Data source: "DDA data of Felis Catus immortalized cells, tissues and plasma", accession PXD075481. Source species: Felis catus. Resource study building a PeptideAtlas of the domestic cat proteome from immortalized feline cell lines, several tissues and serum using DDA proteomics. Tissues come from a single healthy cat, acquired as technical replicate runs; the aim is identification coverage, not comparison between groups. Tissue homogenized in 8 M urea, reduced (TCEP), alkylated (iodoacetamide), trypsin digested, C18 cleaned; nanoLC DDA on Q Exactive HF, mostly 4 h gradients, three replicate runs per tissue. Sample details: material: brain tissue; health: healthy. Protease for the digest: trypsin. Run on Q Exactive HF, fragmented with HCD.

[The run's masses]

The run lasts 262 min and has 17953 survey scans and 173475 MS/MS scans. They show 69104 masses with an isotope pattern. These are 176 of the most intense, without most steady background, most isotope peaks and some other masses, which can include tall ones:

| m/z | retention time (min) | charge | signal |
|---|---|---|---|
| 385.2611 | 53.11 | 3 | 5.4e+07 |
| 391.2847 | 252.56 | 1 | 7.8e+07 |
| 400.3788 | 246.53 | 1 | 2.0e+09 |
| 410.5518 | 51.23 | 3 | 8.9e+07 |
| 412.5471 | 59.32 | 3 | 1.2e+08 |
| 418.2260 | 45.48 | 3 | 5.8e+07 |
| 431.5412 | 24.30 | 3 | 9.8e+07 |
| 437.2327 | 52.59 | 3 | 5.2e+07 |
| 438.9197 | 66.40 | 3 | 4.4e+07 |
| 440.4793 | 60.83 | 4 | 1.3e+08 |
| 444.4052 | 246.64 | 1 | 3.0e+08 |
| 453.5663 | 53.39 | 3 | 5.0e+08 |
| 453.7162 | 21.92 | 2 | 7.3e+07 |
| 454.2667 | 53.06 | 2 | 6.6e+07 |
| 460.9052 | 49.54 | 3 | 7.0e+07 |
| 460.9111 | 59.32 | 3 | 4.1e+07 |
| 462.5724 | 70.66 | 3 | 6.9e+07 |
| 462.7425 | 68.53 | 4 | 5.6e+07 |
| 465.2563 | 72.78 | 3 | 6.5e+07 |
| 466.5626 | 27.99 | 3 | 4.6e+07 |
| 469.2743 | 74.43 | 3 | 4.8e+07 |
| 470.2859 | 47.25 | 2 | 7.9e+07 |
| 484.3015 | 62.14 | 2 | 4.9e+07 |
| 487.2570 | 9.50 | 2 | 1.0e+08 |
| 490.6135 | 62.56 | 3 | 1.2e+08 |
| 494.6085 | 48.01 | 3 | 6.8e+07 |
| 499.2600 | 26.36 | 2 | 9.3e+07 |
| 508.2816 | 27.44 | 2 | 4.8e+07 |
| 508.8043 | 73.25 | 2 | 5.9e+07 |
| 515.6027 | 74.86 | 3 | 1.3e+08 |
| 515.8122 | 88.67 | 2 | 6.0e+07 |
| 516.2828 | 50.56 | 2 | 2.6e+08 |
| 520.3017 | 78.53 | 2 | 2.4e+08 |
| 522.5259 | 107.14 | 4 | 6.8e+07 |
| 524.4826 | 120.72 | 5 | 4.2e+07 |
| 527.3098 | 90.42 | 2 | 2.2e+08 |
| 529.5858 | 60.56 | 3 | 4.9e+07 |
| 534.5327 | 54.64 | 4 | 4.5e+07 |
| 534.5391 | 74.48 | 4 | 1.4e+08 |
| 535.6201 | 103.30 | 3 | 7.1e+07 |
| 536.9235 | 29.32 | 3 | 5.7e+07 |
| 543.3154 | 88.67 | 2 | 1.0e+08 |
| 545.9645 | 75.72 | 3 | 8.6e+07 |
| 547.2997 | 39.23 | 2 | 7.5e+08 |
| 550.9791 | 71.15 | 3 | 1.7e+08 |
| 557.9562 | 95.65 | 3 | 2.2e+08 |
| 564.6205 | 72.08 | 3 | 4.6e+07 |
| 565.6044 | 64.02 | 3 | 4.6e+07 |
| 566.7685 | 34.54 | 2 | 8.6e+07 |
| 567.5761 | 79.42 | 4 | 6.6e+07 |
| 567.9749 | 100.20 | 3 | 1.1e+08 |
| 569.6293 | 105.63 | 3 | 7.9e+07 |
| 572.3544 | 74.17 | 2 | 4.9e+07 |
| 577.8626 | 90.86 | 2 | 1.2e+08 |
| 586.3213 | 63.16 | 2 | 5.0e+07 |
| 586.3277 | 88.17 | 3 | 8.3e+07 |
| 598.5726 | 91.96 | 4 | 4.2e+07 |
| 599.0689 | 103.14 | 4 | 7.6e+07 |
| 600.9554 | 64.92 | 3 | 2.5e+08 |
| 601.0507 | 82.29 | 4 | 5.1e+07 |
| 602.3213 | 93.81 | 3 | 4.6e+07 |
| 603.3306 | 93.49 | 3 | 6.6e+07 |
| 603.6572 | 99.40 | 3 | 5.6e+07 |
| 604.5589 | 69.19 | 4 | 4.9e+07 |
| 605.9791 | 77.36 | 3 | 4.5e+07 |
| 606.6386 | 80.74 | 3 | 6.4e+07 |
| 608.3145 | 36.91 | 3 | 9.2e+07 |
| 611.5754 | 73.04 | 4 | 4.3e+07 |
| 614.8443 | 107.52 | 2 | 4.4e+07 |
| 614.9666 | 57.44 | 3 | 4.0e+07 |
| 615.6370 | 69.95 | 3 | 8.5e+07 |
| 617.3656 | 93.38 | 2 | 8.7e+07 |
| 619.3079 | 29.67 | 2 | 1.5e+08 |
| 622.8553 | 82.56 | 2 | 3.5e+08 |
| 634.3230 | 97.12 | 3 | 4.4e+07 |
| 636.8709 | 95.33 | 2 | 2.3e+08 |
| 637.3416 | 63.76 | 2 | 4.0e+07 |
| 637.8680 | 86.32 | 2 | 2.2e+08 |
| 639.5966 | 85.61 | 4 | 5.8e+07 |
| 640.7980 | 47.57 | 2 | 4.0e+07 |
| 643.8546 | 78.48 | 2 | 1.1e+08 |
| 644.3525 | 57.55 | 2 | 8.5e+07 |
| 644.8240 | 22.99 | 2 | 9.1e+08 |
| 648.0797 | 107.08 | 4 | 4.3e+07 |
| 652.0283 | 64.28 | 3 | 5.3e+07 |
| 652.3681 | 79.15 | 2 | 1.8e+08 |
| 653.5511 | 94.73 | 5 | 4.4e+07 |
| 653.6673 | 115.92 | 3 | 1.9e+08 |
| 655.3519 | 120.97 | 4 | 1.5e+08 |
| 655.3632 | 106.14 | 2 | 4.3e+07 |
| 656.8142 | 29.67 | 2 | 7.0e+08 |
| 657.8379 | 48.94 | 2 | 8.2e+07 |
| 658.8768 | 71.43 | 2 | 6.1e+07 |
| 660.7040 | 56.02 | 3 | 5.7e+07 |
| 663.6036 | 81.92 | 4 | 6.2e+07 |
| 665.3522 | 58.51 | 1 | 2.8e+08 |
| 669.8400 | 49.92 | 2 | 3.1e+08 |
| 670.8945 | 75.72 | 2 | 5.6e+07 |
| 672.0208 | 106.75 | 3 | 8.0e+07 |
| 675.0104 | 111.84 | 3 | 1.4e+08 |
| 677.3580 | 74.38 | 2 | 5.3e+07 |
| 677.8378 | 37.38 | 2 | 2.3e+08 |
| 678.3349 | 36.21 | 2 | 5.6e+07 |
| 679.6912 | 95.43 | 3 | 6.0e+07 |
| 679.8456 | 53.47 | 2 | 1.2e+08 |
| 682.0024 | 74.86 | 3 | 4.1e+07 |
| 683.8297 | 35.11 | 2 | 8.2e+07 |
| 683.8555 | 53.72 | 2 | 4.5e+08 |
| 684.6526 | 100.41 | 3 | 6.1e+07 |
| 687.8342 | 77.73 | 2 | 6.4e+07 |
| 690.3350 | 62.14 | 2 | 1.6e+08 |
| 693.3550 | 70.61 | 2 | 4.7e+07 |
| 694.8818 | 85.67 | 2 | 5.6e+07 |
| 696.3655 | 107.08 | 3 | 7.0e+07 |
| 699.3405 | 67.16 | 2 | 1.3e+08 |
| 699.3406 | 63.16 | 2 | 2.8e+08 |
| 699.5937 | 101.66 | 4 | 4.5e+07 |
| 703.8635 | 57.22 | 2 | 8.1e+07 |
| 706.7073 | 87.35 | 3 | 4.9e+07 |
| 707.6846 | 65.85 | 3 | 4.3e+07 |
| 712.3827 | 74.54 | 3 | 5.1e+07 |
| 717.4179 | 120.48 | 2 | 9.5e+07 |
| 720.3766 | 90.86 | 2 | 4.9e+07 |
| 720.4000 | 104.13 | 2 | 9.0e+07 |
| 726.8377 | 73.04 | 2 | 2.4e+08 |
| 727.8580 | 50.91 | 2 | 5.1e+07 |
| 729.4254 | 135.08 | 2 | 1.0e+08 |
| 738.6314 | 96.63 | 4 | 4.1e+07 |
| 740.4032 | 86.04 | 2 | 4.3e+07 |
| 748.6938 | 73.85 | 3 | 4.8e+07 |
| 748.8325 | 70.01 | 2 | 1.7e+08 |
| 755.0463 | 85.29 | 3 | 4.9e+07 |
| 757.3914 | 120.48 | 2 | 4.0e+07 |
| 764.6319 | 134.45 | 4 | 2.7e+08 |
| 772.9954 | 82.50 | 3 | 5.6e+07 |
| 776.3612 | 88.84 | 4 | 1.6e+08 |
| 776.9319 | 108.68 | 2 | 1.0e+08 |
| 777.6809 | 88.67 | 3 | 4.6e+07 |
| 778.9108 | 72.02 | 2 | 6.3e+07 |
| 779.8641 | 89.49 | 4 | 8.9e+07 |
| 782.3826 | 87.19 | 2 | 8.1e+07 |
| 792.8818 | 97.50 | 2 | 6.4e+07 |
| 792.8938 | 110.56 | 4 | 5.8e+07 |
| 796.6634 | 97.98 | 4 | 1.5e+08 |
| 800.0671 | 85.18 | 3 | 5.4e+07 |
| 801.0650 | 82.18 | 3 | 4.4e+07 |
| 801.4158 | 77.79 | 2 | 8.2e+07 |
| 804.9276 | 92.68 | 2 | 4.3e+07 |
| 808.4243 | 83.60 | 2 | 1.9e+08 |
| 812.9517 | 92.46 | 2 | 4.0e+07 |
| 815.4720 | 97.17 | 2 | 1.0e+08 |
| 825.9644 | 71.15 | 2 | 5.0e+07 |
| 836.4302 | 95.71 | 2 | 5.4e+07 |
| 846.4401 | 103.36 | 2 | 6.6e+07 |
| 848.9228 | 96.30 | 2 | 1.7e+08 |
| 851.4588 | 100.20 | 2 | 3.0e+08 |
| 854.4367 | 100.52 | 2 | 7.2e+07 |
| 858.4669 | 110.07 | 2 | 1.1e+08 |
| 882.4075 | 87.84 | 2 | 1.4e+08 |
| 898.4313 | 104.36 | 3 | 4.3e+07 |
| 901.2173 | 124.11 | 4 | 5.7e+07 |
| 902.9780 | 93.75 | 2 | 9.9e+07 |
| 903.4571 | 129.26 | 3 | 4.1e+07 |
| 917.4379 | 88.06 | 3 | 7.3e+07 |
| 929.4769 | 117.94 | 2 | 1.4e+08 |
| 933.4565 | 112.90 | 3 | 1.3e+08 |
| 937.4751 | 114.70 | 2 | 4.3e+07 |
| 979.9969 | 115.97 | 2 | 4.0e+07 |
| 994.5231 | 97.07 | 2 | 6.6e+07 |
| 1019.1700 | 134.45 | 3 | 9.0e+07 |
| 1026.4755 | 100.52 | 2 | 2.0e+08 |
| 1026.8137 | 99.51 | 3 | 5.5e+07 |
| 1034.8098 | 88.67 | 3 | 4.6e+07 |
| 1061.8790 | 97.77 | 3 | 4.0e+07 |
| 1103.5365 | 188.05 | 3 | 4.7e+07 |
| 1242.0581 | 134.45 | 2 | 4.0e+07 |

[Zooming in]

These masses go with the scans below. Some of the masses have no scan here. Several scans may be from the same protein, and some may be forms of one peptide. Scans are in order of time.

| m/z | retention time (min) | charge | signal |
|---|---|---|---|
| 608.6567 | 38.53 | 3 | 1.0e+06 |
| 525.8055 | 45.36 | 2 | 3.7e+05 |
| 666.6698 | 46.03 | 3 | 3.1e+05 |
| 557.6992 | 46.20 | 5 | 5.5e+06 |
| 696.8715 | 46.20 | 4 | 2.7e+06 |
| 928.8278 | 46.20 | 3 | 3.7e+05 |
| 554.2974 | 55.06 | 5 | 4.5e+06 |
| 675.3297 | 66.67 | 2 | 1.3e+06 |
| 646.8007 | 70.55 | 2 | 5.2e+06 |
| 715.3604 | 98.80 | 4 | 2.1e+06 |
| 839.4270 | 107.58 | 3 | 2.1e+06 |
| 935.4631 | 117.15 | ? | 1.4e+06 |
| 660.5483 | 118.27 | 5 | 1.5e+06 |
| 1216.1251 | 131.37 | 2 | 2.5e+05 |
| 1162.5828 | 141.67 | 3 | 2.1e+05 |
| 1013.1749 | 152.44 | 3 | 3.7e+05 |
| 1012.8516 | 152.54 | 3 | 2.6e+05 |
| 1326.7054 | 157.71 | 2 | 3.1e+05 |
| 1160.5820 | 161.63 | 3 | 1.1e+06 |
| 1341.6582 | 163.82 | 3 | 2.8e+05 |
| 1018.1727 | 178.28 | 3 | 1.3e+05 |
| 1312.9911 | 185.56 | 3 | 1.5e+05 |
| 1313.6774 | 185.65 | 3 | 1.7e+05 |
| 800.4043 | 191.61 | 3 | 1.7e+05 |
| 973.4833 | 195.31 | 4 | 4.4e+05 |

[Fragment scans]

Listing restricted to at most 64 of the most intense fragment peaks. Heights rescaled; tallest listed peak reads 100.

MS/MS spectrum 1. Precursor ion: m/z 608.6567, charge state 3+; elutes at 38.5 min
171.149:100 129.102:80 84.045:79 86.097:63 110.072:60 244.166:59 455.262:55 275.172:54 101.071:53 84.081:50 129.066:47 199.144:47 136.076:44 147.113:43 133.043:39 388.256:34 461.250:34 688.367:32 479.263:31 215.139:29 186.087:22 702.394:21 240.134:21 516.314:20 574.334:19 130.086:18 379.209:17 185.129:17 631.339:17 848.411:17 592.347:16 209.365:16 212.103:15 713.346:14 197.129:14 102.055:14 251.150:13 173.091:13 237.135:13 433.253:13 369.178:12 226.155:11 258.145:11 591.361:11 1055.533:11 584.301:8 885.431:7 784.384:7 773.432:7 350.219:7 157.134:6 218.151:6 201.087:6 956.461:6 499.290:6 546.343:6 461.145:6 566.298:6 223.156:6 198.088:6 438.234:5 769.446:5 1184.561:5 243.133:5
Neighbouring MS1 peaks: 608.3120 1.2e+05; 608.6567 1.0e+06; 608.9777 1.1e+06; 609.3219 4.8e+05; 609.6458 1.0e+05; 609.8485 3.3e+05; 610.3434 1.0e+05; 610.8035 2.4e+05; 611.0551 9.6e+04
Peak assignments: y1 +K = 147.113; y2 +P = 244.166; y4 +PN = 455.262; y5 +E = 584.301; y6 +E = 713.346; y7 +A = 784.384; y8 +T = 885.431; y9 +A = 956.461; y10 +V = 1055.533; b2 +VV = 199.144; b7 = 769.446; y1-H2O = 129.102; y1-NH3 = 130.086; y2-H2O = 226.155; y4-NH3 = 438.234; y5-H2O = 566.298; a2 = 171.149; immonium E-H2O = 84.045; immonium K-NH3 = 84.081; immonium L/I = 86.097; immonium E = 102.055
Likeliest peptide: VVIAEKEVATAEEPNPK, probability 99%

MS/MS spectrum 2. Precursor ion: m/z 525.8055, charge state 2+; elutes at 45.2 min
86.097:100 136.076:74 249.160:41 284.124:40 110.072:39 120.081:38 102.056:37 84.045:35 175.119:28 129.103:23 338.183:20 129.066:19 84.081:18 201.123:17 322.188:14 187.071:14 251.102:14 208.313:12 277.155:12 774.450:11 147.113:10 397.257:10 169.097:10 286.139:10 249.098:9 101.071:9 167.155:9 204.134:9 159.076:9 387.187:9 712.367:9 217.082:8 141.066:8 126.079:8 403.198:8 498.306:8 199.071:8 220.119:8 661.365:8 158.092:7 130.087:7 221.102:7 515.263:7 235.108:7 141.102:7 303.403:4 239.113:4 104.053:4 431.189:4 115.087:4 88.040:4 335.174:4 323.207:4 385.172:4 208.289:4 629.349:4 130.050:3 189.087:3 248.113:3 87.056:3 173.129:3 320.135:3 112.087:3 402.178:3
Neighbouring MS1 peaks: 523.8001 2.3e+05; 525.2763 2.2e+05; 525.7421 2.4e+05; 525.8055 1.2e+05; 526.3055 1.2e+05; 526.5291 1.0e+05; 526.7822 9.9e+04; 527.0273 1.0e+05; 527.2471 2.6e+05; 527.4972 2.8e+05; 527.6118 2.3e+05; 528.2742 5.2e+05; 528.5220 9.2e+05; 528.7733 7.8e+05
Peak assignments: y1 +K = 147.113; y3 +HL = 397.257; y4 +T = 498.306; y5 +Y = 661.365; y6 +L = 774.450; b2 +IY = 277.155; y1-H2O = 129.103; y1-NH3 = 130.087; a2 = 249.160; internal-YTH = 402.178; internal-LYTH = 515.263; immonium K-NH3 = 84.081; immonium L/I = 86.097; immonium H = 110.072; immonium Y = 136.076
Likeliest peptide: IYLYTHLK, probability 70%

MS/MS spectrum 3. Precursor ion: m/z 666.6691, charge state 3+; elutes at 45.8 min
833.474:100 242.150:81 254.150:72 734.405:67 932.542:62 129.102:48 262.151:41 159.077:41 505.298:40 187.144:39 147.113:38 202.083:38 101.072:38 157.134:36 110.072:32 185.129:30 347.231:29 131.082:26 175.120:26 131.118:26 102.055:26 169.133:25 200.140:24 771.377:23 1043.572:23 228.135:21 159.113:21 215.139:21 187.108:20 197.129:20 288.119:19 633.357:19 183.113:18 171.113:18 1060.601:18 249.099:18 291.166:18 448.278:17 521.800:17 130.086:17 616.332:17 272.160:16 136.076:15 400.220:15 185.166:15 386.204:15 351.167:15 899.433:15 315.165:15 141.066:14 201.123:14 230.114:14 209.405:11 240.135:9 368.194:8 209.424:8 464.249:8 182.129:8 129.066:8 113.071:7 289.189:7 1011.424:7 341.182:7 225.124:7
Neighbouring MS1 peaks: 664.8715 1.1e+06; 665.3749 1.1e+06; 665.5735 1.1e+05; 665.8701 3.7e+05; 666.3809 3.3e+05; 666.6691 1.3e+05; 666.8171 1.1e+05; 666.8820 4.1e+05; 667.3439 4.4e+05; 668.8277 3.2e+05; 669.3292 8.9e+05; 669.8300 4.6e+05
Peak assignments: y1 +R = 175.120; y2 +S = 262.151; y7 = 771.377; y8 +Q = 899.433; b2 +LA = 185.129; b3 +S = 272.160; b3-H2O = 254.150; a2 = 157.134; immonium Q = 101.072; immonium E = 102.055; immonium H = 110.072
Likeliest peptide: LASAELQGSELQGTVHDSR, probability 90%
Likely also present: GTIQVVTQGTSLK (2+), giving y1 = 147.113; b2 = 159.077; y3 = 347.231; b4 = 400.220; y4 = 448.278; y5 = 505.298; y6 = 633.357; y7 = 734.405; y8 = 833.474; y9 = 932.542; y10 = 1060.601

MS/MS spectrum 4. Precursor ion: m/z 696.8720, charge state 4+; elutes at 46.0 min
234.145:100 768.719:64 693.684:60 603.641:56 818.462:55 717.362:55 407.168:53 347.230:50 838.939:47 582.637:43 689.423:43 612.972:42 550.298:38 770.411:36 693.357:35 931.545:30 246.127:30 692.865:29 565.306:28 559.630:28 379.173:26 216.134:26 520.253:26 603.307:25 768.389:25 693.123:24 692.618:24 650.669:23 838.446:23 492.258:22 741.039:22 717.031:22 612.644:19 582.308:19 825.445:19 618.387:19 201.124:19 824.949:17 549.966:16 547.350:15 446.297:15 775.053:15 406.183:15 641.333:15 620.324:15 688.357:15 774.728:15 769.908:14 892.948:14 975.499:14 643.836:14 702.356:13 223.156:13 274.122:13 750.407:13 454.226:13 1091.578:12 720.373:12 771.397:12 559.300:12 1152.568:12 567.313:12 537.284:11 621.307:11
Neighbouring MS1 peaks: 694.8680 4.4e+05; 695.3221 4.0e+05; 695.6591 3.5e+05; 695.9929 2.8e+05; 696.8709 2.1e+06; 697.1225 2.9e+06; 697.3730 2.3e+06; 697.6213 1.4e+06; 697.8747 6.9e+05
Peak assignments: y2 +SK = 234.145; y3 +L = 347.230; y4 +V = 446.297; y5 +T = 547.350; y6 +A = 618.387; y7 +A = 689.423; y8 +E = 818.462; y9 +L = 931.545; y10 +C[+57.0215] = 1091.578; y13++ +VGH = 692.865; b5 = 537.284; b14++ = 750.407; b16+++ +GH = 565.306; y2-H2O = 216.134; b4-H2O = 406.183; b4-NH3 = 407.168; b5-NH3 = 520.253; b6-H2O = 620.324; b6-NH3 = 621.307; b7-NH3 = 720.373; b12-NH3++ = 643.836; b15-H2O++ = 769.908; b15-NH3++ = 770.411; b16-H2O++ = 838.446; b16-NH3++ = 838.939; b18-NH3++ = 975.499; precursor-NH3++++ = 692.618; internal-TV = 201.124; internal-C[+57.0215]L-CO = 246.127; internal-C[+57.0215]L = 274.122
Likeliest peptide: QGTHITVVSHSRPVGHC[+57.0215]LEAATVLSK, probability 90%

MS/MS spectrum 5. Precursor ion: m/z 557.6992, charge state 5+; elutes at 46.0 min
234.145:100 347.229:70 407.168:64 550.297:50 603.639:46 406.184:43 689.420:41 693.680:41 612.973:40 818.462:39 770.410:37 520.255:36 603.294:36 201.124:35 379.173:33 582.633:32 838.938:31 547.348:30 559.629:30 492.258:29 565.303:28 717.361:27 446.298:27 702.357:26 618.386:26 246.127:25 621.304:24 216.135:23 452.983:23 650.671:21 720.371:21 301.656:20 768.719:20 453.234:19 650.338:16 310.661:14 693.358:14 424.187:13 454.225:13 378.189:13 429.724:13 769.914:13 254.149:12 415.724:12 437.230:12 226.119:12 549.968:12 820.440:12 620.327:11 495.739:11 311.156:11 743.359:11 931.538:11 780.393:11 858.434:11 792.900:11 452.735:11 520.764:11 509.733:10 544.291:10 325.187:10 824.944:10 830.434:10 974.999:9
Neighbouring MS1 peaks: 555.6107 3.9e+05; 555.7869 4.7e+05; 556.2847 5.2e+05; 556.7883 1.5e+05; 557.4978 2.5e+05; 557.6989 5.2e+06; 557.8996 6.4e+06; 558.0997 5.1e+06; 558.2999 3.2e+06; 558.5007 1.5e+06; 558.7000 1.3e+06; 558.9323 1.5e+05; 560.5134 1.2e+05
Same neutral mass as scan 4, in a different charge state and at about the same time. Shared peaks include that scan's y2, y3, y4, y5, y6, y7, y8 and y9.
Peak assignments: y2 +SK = 234.145; y3 +L = 347.229; y4 +V = 446.298; y5 +T = 547.348; y6 +A = 618.386; y7 +A = 689.420; y8 +E = 818.462; y9 +L = 931.538; y18++ = 974.999; y18+++ = 650.338; b16+++ = 565.303; b22+++ = 780.393; y2-H2O = 216.135; b4-H2O = 406.184; b4-NH3 = 407.168; b5-NH3 = 520.255; b6-NH3 = 621.304; b6-H2O++ = 310.661; b6-NH3++ = 311.156; b7-NH3 = 720.371; b15-H2O++ = 769.914; b15-NH3++ = 770.410; b16-NH3++ = 838.938; internal-TV = 201.124; internal-PVG = 254.149; y18+++ isotope = 650.671
Likeliest peptide: QGTHITVVSHSRPVGHC[+57.0215]LEAATVLSK, probability 90%

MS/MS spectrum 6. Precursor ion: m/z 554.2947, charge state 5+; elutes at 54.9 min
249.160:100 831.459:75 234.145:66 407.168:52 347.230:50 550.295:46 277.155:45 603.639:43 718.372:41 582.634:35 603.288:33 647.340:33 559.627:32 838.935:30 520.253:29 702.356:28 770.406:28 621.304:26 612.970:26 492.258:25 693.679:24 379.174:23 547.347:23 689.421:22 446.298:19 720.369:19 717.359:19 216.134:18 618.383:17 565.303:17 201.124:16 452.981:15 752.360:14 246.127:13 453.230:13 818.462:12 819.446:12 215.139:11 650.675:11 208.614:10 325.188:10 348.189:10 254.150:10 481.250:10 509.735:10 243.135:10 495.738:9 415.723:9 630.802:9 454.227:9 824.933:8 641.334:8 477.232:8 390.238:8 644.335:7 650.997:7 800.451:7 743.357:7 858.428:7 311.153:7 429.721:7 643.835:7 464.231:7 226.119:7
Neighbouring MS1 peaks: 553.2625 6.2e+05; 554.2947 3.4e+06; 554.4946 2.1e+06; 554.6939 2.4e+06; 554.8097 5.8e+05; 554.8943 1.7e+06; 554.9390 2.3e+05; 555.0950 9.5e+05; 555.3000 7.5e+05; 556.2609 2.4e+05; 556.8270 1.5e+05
Compared with scan 4, the neutral mass is about 17.02 Da lighter. The peaks in common include that scan's y2, y3, y4, y5, y6, y7 and y8. Shifted by that mass, divided by the ion's charge: scan 4's b5 to 520.253, b16+++ to 559.627.
Peak assignments: y2 +SK = 234.145; y3 +L = 347.230; y4 +V = 446.298; y5 +T = 547.347; y6 +A = 618.383; y7 +A = 689.421; y8 +E = 818.462; b4 = 407.168; b5 +I = 520.253; b6 +T = 621.304; b6++ = 311.153; b7 +V = 720.369; b12++ = 643.835; b15++ +PVG = 770.406; b16++ +H = 838.935; b16+++ = 559.627; b17+++ +C[+57.0215] = 612.970; b19+++ +LE = 693.679; b20+++ +A = 717.359; y2-H2O = 216.134; y4-NH3++ = 215.139; y8-H2O = 800.451; b6-H2O = 603.288; b7-H2O = 702.356; a4 = 379.174; a5 = 492.258; internal-TV = 201.124; internal-LE = 243.135; internal-PVG = 254.150; b12++ isotope = 644.335
Likeliest peptide: [-17.0265]-QGTHITVVSHSRPVGHC[+57.0215]LEAATVLSK, probability 99%

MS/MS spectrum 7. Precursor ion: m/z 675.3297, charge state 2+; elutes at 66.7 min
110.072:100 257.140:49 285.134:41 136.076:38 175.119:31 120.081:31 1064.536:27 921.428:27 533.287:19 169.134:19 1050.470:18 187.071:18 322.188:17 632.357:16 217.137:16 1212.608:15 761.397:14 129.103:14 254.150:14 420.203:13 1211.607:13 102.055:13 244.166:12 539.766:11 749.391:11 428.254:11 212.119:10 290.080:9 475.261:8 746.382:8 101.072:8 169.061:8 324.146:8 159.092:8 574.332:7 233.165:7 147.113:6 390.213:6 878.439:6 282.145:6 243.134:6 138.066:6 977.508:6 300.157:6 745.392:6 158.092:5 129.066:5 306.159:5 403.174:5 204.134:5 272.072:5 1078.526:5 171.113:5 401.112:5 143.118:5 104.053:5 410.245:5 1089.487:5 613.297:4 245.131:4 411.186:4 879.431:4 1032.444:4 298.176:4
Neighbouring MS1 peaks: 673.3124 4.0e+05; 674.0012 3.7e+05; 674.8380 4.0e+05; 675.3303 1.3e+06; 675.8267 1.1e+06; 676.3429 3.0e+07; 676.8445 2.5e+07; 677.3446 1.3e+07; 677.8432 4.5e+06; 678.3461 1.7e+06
Peak assignments: y1 +R = 175.119; y2 +M = 306.159; y3 +N = 420.203; y4 +I = 533.287; y5 +V = 632.357; y6 +E = 761.397; y7 +C[+57.0215] = 921.428; y8 +E = 1050.470; b2 +EG = 187.071; b3 +I = 300.157; y1-NH3 = 158.092; y3-NH3 = 403.174; b2-H2O = 169.061; b3-H2O = 282.145; b4-H2O = 411.186; a1 = 102.055; immonium M = 104.053
Likeliest peptide: EGIEC[+57.0215]EVINMR, probability 90%
Likely also present: HFSVEGQLEFR (2+), giving b2 = 285.134; y2 = 322.188; y6 = 749.391; y7 = 878.439; y8 = 977.508; y9 = 1064.536; y10 = 1211.607

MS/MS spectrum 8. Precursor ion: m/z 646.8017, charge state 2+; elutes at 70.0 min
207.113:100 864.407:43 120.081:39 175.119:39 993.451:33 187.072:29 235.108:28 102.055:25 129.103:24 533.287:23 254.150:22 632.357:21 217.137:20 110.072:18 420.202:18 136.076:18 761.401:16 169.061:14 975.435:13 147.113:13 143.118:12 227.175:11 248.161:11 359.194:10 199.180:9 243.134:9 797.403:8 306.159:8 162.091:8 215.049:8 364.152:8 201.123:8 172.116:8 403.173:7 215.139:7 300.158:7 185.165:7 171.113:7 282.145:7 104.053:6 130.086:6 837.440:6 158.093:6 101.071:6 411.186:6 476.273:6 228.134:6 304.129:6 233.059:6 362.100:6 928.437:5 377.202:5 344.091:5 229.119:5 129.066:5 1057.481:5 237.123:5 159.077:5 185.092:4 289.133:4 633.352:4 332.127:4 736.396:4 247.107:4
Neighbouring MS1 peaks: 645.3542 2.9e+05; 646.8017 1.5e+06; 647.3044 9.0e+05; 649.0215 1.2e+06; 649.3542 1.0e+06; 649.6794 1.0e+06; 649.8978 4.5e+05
Compared with scan 7, this peptide measures about 57.06 Da lighter. Shared peaks include scan 7's b2, b3, y1, y2, y3, y4, y5 and y6.
Peak assignments: y1 +R = 175.119; y2 +M = 306.159; y3 +N = 420.202; y4 +I = 533.287; y5 +V = 632.357; y6 +E = 761.401; y7 +C = 864.407; y8 +E = 993.451; b2 +EG = 187.072; b3 +I = 300.158; y1-NH3 = 158.093; y2-NH3 = 289.133; y3-NH3 = 403.173; y8-H2O = 975.435; b2-H2O = 169.061; b3-H2O = 282.145; b4-H2O = 411.186; a1 = 102.055; a2 = 159.077; internal-CEV = 332.127; internal-ECE-H2O = 344.091; internal-ECE = 362.100; immonium M = 104.053
Likeliest peptide: EGIECEVINMR, probability 99%

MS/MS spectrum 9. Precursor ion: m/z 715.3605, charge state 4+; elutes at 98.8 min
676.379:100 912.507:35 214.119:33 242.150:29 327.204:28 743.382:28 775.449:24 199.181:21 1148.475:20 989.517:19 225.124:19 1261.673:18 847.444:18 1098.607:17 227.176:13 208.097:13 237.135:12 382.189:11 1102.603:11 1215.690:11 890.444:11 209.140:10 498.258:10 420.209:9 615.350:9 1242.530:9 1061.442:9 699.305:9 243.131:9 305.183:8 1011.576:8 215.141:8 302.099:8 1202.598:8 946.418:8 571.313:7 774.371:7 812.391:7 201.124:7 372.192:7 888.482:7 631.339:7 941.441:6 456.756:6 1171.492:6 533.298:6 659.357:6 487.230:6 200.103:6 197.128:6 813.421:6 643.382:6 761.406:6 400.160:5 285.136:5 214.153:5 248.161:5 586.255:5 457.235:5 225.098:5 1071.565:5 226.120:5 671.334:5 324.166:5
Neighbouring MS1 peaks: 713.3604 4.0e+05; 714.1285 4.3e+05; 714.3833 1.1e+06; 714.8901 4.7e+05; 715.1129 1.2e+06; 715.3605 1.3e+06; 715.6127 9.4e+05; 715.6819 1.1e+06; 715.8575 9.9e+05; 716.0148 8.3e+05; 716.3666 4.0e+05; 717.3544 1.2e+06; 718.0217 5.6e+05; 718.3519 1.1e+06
Peak assignments: y6 = 676.379; y7 +V = 775.449; y8 +H = 912.507; y8++ = 456.756; y9 +V = 1011.576; y10 +S = 1098.607; y11 +Y = 1261.673; y11++ = 631.339; b2 +LQ = 242.150; y6-NH3 = 659.357; b2-NH3 = 225.124; a2 = 214.153; internal-PAG = 226.120; internal-DDA = 302.099; internal-SVH = 324.166; internal-PFH = 382.189; internal-YSVH = 487.230
Likeliest peptide: LQPFHSTELEDDAIYSVHVPAGLYR at M+1, probability 55%; else LQ[+0.9840]PFHSTELEDDAIYSVHVPAGLYR, probability 10%
Either deamidation, or the instrument picked a heavier isotope.

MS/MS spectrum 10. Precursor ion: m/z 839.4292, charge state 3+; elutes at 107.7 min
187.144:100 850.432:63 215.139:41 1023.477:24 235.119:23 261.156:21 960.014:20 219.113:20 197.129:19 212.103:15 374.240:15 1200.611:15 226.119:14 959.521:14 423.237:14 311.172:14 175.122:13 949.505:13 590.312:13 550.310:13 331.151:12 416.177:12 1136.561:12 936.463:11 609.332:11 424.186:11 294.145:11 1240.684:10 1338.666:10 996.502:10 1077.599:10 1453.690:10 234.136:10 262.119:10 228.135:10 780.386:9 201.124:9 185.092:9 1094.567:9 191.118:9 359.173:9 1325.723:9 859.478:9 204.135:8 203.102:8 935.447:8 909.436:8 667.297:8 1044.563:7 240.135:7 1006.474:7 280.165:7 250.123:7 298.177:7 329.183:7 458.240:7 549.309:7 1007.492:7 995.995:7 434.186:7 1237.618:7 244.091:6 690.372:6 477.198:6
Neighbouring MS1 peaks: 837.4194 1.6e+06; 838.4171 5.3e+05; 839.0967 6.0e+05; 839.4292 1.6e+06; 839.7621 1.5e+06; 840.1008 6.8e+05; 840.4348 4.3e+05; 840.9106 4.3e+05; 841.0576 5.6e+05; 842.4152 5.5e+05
Peak assignments: nothing assigned
Likeliest peptide: no confident match
Several fragments fit a peptide of similar m/z: TLNPVFNEQFTFKVPYSELGGK (3+), giving y2 = 204.135; b2 = 215.139; y3 = 261.156; b3 = 329.183; y4 = 374.240; y6 = 590.312; y8 = 850.432; y9 = 949.505; y10 = 1077.599

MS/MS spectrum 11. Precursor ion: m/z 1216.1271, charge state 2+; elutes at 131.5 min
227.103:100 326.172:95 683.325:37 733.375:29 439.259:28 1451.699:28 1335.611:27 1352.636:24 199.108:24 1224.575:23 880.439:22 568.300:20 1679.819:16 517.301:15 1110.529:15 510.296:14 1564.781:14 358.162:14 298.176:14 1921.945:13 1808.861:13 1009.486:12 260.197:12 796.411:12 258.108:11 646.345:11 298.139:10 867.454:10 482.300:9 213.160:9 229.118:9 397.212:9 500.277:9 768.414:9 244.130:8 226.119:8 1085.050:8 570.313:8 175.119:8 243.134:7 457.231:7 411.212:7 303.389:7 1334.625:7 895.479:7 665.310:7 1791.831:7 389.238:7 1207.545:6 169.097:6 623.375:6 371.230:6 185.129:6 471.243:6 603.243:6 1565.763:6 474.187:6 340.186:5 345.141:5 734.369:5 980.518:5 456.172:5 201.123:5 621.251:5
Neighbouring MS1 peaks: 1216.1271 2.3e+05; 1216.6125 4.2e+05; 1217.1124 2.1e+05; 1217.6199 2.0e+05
Peak assignments: y2 +LK = 260.197; y3 +E = 389.238; y4 +Q = 517.301; y5 +E = 646.345; y6 +S = 733.375; y7 +F = 880.439; y8 +E = 1009.486; y9 +T = 1110.529; y10 +N = 1224.575; y11 +Q = 1352.636; y12 +V = 1451.699; y13 +L = 1564.781; y14 +D = 1679.819; y15 +E = 1808.861; y16 +L = 1921.945; b2 +LA = 185.129; b5 +PEV = 510.296; b6 +L = 623.375; b8 +ED = 867.454; b9 +L = 980.518; y3-H2O = 371.230; y4-NH3 = 500.277; y10-NH3 = 1207.545; y11-H2O = 1334.625; y11-NH3 = 1335.611; y15-NH3 = 1791.831; a5 = 482.300; internal-APE = 298.139; internal-PEV = 326.172; internal-NTE = 345.141; internal-LED = 358.162; internal-APEV = 397.212; internal-PEVL = 439.259; internal-VLED = 457.231; internal-EVLE = 471.243; internal-SEQE = 474.187; internal-PEVLE = 568.300; internal-PEVLED = 683.325
Likeliest peptide: LAPEVLEDLVQNTEFSEQELK, probability 99%

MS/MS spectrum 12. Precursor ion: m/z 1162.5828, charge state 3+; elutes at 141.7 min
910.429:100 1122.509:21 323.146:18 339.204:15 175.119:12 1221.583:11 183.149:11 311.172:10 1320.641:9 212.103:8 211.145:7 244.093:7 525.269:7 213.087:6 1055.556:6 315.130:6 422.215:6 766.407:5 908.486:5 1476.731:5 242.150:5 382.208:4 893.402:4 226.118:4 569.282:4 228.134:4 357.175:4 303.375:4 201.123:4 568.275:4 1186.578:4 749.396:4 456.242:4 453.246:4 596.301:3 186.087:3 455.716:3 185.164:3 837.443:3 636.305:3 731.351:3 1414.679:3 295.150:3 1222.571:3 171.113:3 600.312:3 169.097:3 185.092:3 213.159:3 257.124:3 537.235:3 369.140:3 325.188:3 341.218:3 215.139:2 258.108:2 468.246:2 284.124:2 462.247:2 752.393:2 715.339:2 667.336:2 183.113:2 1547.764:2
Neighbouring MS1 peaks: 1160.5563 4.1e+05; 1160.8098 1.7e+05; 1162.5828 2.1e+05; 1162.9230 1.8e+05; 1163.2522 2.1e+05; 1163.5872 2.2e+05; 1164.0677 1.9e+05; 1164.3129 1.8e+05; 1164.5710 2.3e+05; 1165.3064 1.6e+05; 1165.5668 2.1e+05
Peak assignments: y1 +R = 175.119; y4 +MGV = 462.247; y8 = 910.429; y8++ = 455.716; y10 +PD = 1122.509; y11 +V = 1221.583; y12 +V = 1320.641; y14 +GV = 1476.731; y15 +A = 1547.764; b2 +VL = 213.159; b3 +Q = 341.218; b4 +D = 456.242; b6 +PN = 667.336; b7 +V = 766.407; b8 +A = 837.443; b9 +A = 908.486; b10 +F = 1055.556; b11 +M = 1186.578; b13 +VE = 1414.679; y8-NH3 = 893.402; b7-NH3 = 749.396; a2 = 185.164; internal-VA = 171.113; internal-PI-CO = 183.149; internal-DP-CO = 185.092; internal-QG = 186.087; internal-PI = 211.145; internal-PN = 212.103; internal-DP = 213.087; internal-AGV = 228.134; internal-LQ = 242.150; internal-QD = 244.093; internal-GEA = 258.108; internal-PNV = 311.172; internal-QGE = 315.130; internal-PIQ = 339.204; internal-LQD = 357.175; internal-PNVA = 382.208; internal-PNVAA = 453.246; internal-EPIQ = 468.246; internal-PIQGE = 525.269; internal-PIQGEA = 596.301; internal-PNVAAF = 600.312
Likeliest peptide: VLQDPNVAAFMVEPIQGEAGVVVPDPGYMMGVR, probability 99%

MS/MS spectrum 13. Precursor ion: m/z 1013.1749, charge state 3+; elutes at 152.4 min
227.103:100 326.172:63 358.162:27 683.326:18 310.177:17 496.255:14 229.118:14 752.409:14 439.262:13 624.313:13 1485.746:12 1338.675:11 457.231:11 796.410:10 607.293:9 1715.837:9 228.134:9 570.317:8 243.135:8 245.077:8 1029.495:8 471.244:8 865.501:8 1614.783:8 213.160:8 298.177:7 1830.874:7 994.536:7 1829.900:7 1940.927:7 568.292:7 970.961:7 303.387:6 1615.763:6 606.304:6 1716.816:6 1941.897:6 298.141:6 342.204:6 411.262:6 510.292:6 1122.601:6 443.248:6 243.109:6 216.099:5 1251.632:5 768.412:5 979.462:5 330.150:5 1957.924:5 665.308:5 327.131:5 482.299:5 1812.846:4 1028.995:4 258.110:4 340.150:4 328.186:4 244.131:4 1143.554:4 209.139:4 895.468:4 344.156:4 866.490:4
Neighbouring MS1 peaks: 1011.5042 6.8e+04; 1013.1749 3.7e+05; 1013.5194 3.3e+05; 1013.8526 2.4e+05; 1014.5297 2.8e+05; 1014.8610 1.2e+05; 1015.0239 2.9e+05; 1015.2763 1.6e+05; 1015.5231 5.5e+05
Peak assignments: y2 +YK = 310.177; y3 +W = 496.255; y4 +Q = 624.313; y6 +LK = 865.501; y7 +E = 994.536; y8 +Q = 1122.601; y9 +E = 1251.632; y10 +S = 1338.675; y11 +F = 1485.746; y12 +E = 1614.783; y13 +T = 1715.837; y14 +N[+0.9840] = 1830.874; y16++ +VQ = 1029.495; y18++ +DL = 1143.554; b5 = 510.292; b7 +LE = 752.409; y4-H2O = 606.304; y4-NH3 = 607.293; y14-H2O = 1812.846; y15-H2O = 1940.927; y15-NH3 = 1941.897; y15-H2O++ = 970.961; a5 = 482.299; internal-APE = 298.141; internal-PEV = 326.172; internal-DLV = 328.186; internal-LED-H2O = 340.150; internal-EVL = 342.204; internal-LED = 358.162; internal-VLED = 457.231; internal-EVLE = 471.244; internal-PEVLED = 683.326
Likeliest peptide: LAPEVLEDLVQN[+0.9840]TEFSEQELKQWYK, probability 70%; else LAPEVLEDLVQ[+0.9840]NTEFSEQELKQWYK, probability 5%; else LAPEVLEDLVQNTEFSEQELKQWYK at M+1, probability 5%

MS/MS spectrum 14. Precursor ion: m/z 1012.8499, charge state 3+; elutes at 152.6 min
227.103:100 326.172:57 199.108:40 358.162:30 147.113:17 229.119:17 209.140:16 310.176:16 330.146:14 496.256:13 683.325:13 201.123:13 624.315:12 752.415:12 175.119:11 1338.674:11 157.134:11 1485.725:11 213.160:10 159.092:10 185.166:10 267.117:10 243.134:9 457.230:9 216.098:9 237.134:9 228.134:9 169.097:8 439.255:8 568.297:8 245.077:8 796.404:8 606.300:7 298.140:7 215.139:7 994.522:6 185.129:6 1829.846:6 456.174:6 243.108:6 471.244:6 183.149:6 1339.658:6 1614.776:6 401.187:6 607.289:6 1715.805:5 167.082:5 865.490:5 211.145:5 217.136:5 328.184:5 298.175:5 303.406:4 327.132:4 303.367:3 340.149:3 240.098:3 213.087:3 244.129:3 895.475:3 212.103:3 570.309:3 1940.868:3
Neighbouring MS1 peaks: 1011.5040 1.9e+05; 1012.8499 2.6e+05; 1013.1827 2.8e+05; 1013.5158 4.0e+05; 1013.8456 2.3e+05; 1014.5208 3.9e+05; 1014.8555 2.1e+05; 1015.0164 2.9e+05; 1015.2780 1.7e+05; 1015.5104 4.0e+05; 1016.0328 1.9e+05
Compared with scan 11, the neutral mass is about 605.29 Da heavier. The peaks in common include that scan's b2. Moved by the same mass: scan 11's y2 to 865.490 (y6 here), y3 to 994.522 (y7 here), y6 to 1338.674 (y10 here), y7 to 1485.725 (y11 here), y8 to 1614.776 (y12 here).
Peak assignments: y1 +K = 147.113; y2 +Y = 310.176; y3 +W = 496.256; y4 +Q = 624.315; y6 +LK = 865.490; y7 +E = 994.522; y10 +SEQ = 1338.674; y11 +F = 1485.725; y12 +E = 1614.776; y13 +T = 1715.805; y14 +N = 1829.846; b2 +LA = 185.129; b7 = 752.415; y4-H2O = 606.300; y4-NH3 = 607.289; y15-NH3 = 1940.868; a2 = 157.134; internal-APE = 298.140; internal-PEV = 326.172; internal-DLV = 328.184; internal-LED-H2O = 340.149; internal-LED = 358.162; internal-PEVL = 439.255; internal-VLED = 457.230; internal-EVLE = 471.244; internal-PEVLE = 568.297; internal-PEVLED = 683.325; immonium W = 159.092
Likeliest peptide: LAPEVLEDLVQNTEFSEQELKQWYK, probability 99%

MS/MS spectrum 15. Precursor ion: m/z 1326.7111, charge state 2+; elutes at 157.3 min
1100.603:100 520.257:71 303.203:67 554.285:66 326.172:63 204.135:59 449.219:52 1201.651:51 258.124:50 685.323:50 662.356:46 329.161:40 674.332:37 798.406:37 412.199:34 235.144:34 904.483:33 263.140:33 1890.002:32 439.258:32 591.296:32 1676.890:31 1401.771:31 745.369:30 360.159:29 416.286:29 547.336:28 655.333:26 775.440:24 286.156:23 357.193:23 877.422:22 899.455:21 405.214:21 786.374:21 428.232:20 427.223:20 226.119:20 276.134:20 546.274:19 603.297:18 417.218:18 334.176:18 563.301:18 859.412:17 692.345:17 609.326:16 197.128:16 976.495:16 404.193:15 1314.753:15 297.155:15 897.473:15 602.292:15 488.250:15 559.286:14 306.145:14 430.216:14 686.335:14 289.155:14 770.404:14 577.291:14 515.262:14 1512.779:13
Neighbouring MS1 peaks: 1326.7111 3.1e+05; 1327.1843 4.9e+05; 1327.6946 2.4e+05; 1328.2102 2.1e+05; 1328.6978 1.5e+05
Peak assignments: y2 +GK = 204.135; y3 +V = 303.203; y4 +I = 416.286; y6 +DM = 662.356; y7 +I = 775.440; y8 +E = 904.483; y10 +PV = 1100.603; y11 +T = 1201.651; y13 +SI = 1401.771; y15 +FQ = 1676.890; y18 +GGV = 1890.002; b2 +YV = 263.140; b3 +W = 449.219; b4 +A = 520.257; b5 +A = 591.296; b6 +T = 692.345; b9 +AGG = 877.422; b10 +V = 976.495; b6-H2O = 674.332; b7-H2O = 745.369; b9-H2O = 859.412; a2 = 235.144; a5 = 563.301; internal-PV = 197.128; internal-WA = 258.124; internal-FQ = 276.134; internal-VW = 286.156; internal-PVE = 326.172; internal-WAA = 329.161; internal-VWA = 357.193; internal-IDM = 360.159; internal-VWAA = 428.232; internal-PVEI = 439.258; internal-PVEID = 554.285; internal-PVEIDM = 685.323
Likeliest peptide: YVWAATAGGVFQSITPVEIDMIVGK, probability 99%

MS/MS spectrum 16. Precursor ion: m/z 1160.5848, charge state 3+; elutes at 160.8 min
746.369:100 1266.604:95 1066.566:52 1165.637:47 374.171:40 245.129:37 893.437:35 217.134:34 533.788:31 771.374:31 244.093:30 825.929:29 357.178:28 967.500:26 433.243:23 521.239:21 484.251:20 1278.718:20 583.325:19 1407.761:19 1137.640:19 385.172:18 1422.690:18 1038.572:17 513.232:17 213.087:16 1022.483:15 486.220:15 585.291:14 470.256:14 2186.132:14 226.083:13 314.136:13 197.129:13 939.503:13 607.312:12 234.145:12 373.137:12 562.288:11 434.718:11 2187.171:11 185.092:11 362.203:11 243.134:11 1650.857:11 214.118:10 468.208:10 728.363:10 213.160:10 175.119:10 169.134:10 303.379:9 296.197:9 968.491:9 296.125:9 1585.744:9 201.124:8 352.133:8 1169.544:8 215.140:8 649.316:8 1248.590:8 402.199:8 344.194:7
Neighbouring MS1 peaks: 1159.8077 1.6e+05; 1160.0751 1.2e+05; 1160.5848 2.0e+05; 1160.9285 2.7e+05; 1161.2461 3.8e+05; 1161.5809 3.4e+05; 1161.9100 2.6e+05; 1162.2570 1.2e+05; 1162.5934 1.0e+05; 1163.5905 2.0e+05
Peak assignments: y2 +SK = 234.145; y3 +Q = 362.203; y4 +A = 433.243; y5 +E = 562.288; y6 +S = 649.316; y7 +P = 746.369; y8 +F = 893.437; y9 +E = 1022.483; y10 +F = 1169.544; y11 +P = 1266.604; y13 +GV = 1422.690; y14 +Y = 1585.744; b7 = 771.374; b8++ +P = 434.718; b9 +V = 967.500; b9++ = 484.251; b10 +V = 1066.566; b10++ = 533.788; b11 +V = 1165.637; b11++ = 583.325; b12 +L = 1278.718; b13 +E = 1407.761; b15 +NE = 1650.857; b15++ = 825.929; y3-H2O = 344.194; y7-H2O = 728.363; y11-H2O = 1248.590; a9 = 939.503; a10 = 1038.572; a11 = 1137.640; internal-PV-CO = 169.134; internal-PS = 185.092; internal-PV = 197.129; internal-VL = 213.160; internal-LE-CO = 215.140; internal-PF-CO = 217.134; internal-EN-H2O = 226.083; internal-LE = 243.134; internal-EN = 244.093; internal-PF = 245.129; internal-PSE-H2O = 296.125; internal-PVV = 296.197; internal-PSE = 314.136; internal-MYG = 352.133; internal-LEN = 357.178; internal-ENE = 373.137; internal-PFE = 374.171; internal-PSEA = 385.172; internal-LENE = 486.220; internal-PSEAQ = 513.232; internal-PFEF = 521.239
Likeliest peptide: SAIRDNNPVVVLENELMYGVPFEFPSEAQSK, probability 99%

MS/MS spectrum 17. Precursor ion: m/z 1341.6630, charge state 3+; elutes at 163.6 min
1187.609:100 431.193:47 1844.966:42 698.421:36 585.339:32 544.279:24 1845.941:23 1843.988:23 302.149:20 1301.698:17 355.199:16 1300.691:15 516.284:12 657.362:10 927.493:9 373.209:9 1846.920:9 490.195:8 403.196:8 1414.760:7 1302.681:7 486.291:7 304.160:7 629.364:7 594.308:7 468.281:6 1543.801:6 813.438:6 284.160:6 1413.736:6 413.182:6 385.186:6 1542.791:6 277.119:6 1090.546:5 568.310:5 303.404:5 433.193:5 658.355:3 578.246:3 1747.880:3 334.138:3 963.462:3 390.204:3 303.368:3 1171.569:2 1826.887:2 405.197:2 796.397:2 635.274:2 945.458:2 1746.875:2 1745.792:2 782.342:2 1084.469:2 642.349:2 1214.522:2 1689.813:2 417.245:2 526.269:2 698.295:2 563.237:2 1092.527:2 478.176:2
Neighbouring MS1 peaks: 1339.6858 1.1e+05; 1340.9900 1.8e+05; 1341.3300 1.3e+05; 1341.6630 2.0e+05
Peak assignments: y2 +ER = 304.160; y3 +L = 417.245; y5 +PA = 585.339; y6 +L = 698.421; y7 +D = 813.438; y8 +N = 927.493; y9 +Y = 1090.546; y10 +P = 1187.609; y10++ = 594.308; y11 +I = 1300.691; y13 +EI = 1542.791; y15 +GF = 1746.875; y16 +P = 1843.988; b4 = 373.209; b5 +I = 486.291; b10 = 963.462; y5-NH3 = 568.310; b3-H2O = 284.160; b4-H2O = 355.199; b5-H2O = 468.281; b7-H2O = 642.349; b10-H2O = 945.458; internal-FE = 277.119; internal-FGP = 302.149; internal-EGF = 334.138; internal-FEI = 390.204; internal-PGFE = 431.193; internal-GPFM = 433.193; internal-PYND = 490.195; internal-PGFEI = 544.279; internal-PTSYE = 578.246; internal-PGFEII = 657.362; y11 isotope = 1301.698; y13 isotope = 1543.801; y15 isotope = 1747.880
Likeliest peptide: TLSAISSSTDPTSYEGFGPFMPGFEIIPYNDLPALER at M+3, probability 90%

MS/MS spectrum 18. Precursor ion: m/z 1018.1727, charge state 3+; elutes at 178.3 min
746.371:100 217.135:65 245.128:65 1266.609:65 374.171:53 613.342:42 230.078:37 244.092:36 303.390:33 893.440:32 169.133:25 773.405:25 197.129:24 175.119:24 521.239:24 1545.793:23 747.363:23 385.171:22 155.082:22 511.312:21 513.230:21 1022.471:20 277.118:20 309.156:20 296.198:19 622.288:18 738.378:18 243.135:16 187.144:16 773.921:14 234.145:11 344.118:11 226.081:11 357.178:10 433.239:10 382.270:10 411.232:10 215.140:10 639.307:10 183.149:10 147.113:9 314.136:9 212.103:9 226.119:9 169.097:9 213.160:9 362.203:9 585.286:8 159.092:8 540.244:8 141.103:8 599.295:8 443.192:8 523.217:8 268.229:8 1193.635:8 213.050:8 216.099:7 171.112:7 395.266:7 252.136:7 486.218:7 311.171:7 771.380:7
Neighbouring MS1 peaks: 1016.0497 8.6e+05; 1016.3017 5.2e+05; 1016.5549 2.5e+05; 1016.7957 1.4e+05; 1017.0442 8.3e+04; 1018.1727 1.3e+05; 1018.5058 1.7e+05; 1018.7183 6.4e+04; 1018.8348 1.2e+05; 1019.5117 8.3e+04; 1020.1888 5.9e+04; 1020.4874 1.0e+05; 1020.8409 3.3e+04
Compared with scan 16, this peptide measures about 427.24 Da lighter. Recurring here: scan 16's y2, y3, y4, y7, y8, y9 and y11.
Peak assignments: y1 +K = 147.113; y2 +S = 234.145; y3 +Q = 362.203; y4 +A = 433.239; y7 +PSE = 746.371; y8 +F = 893.440; y9 +E = 1022.471; y10++ +F = 585.286; y11 +P = 1266.609; b2 +DN = 230.078; b3 +N = 344.118; b5 +PV = 540.244; b6 +V = 639.307; b7 +V = 738.378; b2-NH3 = 213.050; b5-NH3 = 523.217; b6-NH3 = 622.288; internal-PVV = 296.198; internal-NPV = 311.171; internal-PSE = 314.136; internal-LEN = 357.178; internal-PFE = 374.171; internal-PSEA = 385.171; internal-PVVV = 395.266; internal-LENE = 486.218; internal-PSEAQ = 513.230; internal-PFEF = 521.239
Likeliest peptide: DNNPVVVLENELMYGVPFEFPSEAQSK, probability 99%

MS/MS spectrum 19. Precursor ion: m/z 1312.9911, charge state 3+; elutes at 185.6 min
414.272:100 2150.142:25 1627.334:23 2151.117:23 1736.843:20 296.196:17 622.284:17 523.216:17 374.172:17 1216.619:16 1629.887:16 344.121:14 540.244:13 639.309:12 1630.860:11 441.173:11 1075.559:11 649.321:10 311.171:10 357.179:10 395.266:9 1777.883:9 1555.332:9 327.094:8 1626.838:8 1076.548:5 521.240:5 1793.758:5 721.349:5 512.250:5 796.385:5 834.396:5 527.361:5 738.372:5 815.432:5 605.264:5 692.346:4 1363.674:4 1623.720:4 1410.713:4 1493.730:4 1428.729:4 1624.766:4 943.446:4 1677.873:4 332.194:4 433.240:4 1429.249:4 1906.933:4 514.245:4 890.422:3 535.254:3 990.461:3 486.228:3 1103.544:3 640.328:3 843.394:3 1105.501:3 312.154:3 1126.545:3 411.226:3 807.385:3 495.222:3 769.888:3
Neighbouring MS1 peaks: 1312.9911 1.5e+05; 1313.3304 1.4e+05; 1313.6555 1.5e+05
Peak assignments: y4 = 414.272; y5 +I = 527.361; y15 = 1629.887; y15++ = 815.432; y19 = 2150.142; y19++ = 1075.559; b3 +DNN = 344.121; b4 +P = 441.173; b5 +V = 540.244; b6 +V = 639.309; b7 +V = 738.372; b3-NH3 = 327.094; b5-NH3 = 523.216; b6-NH3 = 622.284; b7-NH3 = 721.349; a5 = 512.250; internal-PVV = 296.196; internal-NPV = 311.171; internal-ELM = 374.172; internal-PVVV = 395.266; internal-PFEF = 521.240
Likeliest peptide: DNNPVVVLEN[+0.9840]ELMYGVPFEFPSEAQSKDFLIPIGK, probability 45%; else DNNPVVVLENELMYGVPFEFPSEAQSKDFLIPIGK at M+1, probability 45%
Either deamidation, or the instrument picked a heavier isotope.

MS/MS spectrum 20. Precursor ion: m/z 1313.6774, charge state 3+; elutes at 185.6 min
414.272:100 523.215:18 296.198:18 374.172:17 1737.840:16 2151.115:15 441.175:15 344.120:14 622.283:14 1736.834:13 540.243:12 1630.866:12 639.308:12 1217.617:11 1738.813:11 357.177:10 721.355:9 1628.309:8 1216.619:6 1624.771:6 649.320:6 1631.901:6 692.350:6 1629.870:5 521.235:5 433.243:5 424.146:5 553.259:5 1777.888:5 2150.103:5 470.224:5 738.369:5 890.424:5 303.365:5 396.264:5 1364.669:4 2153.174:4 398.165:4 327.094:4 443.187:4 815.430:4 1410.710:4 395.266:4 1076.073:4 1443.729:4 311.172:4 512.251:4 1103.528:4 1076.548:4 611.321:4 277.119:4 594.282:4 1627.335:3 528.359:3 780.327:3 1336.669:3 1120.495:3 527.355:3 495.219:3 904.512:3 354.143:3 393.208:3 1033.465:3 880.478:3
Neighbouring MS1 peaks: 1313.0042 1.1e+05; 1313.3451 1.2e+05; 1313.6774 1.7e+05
Peak assignments: y4 = 414.272; y5 +I = 527.355; y15 = 1629.870; y19 = 2150.103; b3 +DNN = 344.120; b4 +P = 441.175; b5 +V = 540.243; b6 +V = 639.308; b7 +V = 738.369; b12 = 1336.669; y16-NH3++ = 880.478; b3-NH3 = 327.094; b4-NH3 = 424.146; b5-NH3 = 523.215; b6-NH3 = 622.283; b7-NH3 = 721.355; b10-H2O = 1076.548; internal-FE = 277.119; internal-PVV = 296.198; internal-NPV = 311.172; internal-LEN = 357.177; internal-ELM = 374.172; internal-PVVV = 395.266; y5 isotope = 528.359; y15 isotope = 1630.866; y19 isotope = 2151.115
Likeliest peptide: DNNPVVVLENELMYGVPFEFPSEAQSKDFLIPIGK at M+3, probability 75%; else DNNPVVVLENELMYGVPFEFPSEAQ[+0.9840]SKDFLIPIGK at M+2, probability 10%
Either deamidation, or the instrument picked a heavier isotope.

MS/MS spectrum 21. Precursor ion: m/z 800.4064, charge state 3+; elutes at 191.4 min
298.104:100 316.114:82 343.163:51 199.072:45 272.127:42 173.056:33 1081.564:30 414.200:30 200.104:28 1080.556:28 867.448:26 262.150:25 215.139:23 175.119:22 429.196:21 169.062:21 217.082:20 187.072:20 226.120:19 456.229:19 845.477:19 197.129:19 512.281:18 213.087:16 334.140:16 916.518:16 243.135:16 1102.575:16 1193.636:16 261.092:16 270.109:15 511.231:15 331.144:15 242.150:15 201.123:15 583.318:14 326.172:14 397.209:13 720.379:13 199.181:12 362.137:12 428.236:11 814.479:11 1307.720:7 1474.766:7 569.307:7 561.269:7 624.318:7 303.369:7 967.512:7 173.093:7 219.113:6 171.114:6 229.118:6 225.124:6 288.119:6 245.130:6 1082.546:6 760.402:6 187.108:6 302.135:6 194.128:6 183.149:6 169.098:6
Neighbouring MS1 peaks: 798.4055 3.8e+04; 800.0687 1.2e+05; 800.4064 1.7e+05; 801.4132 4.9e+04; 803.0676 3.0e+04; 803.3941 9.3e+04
Peak assignments: nothing assigned
Likeliest peptide: unknown

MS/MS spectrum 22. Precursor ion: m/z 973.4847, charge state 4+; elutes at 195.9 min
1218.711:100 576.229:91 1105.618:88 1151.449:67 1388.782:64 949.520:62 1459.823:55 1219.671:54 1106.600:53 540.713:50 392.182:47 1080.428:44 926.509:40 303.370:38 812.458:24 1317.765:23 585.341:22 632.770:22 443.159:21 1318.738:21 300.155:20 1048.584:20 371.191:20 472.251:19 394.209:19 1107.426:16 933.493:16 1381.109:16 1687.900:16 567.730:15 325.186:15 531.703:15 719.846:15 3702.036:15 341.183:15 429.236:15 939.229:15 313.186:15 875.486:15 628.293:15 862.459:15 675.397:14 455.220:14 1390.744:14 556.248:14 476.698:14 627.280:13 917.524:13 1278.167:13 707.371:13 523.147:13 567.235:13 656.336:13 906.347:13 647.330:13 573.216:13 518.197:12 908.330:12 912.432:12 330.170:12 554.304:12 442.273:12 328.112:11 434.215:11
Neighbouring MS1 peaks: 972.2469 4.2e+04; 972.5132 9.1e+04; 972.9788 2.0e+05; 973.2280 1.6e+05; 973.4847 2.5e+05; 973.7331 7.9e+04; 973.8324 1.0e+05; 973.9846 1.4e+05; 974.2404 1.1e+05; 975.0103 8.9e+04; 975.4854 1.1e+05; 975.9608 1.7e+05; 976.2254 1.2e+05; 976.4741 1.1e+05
Peak assignments: nothing assigned
Likeliest peptide: no reliable match

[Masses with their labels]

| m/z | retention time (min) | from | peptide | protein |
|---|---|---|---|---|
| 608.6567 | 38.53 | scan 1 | VVIAEKEVATAEEPNPK | NAP1L4 |
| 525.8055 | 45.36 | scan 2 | IYLYTHLK (uncertain) | SBF1/SBF2 domain-containing protein (A0ABI7WIA7), if the peptide is right |
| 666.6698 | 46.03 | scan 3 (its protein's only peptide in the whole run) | LASAELQGSELQGTVHDSR | BCAM (rests on one peptide) |
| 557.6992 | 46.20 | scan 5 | QGTHITVVSHSRPVGHC[+57.0215]LEAATVLSK | PDHB |
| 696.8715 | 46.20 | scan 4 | QGTHITVVSHSRPVGHC[+57.0215]LEAATVLSK | PDHB |
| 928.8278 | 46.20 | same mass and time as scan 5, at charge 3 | QGTHITVVSHSRPVGHC[+57.0215]LEAATVLSK | PDHB |
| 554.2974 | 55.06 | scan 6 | [-17.0265]-QGTHITVVSHSRPVGHC[+57.0215]LEAATVLSK | PDHB |
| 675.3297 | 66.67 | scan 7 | EGIEC[+57.0215]EVINMR | PDHB |
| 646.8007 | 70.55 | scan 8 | EGIECEVINMR | PDHB |
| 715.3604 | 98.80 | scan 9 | LQPFHSTELEDDAIYSVHVPAGLYR at M+1 (uncertain) | GIT1, if the peptide is right |
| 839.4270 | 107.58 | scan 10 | not assigned | - |
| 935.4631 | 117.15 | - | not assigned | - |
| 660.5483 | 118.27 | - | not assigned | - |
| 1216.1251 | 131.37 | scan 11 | LAPEVLEDLVQNTEFSEQELK | HPCAL4 |
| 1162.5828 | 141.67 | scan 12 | VLQDPNVAAFMVEPIQGEAGVVVPDPGYMMGVR | OAT |
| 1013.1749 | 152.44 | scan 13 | LAPEVLEDLVQN[+0.9840]TEFSEQELKQWYK (modification uncertain) | HPCAL4 |
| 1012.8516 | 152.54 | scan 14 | LAPEVLEDLVQNTEFSEQELKQWYK | HPCAL4 |
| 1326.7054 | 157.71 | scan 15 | YVWAATAGGVFQSITPVEIDMIVGK | PFN2 |
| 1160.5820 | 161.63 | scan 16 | SAIRDNNPVVVLENELMYGVPFEFPSEAQSK | PDHB |
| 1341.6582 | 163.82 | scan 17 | TLSAISSSTDPTSYEGFGPFMPGFEIIPYNDLPALER at M+3 | OAT |
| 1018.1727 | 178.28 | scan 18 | DNNPVVVLENELMYGVPFEFPSEAQSK | PDHB |
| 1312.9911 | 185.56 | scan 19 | DNNPVVVLEN[+0.9840]ELMYGVPFEFPSEAQSKDFLIPIGK (uncertain) | PDHB |
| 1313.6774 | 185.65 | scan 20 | DNNPVVVLENELMYGVPFEFPSEAQSKDFLIPIGK at M+3 (uncertain) | PDHB |
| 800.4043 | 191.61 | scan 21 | not assigned | - |
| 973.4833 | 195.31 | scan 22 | not assigned | - |

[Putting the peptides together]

- Scans 4, 5, 6, 7, 8, 16, 18, 19 and 20: 5 peptides of Pyruvate dehydrogenase E1 component subunit beta (PDHB, A0ABI7YSZ8). These scans cover residues 189-227 and 233-269 of its 359 residues.
- Scans 11, 13 and 14: 2 peptides of Hippocalcin-like protein 4 (HPCAL4, A0ABI8AHS7). These scans cover residues 64-88 of its 256 residues.
- Scans 12 and 17: 2 peptides of Ornithine aminotransferase (OAT, A0ABI7WPF8). These scans cover residues 181-250 of its 439 residues.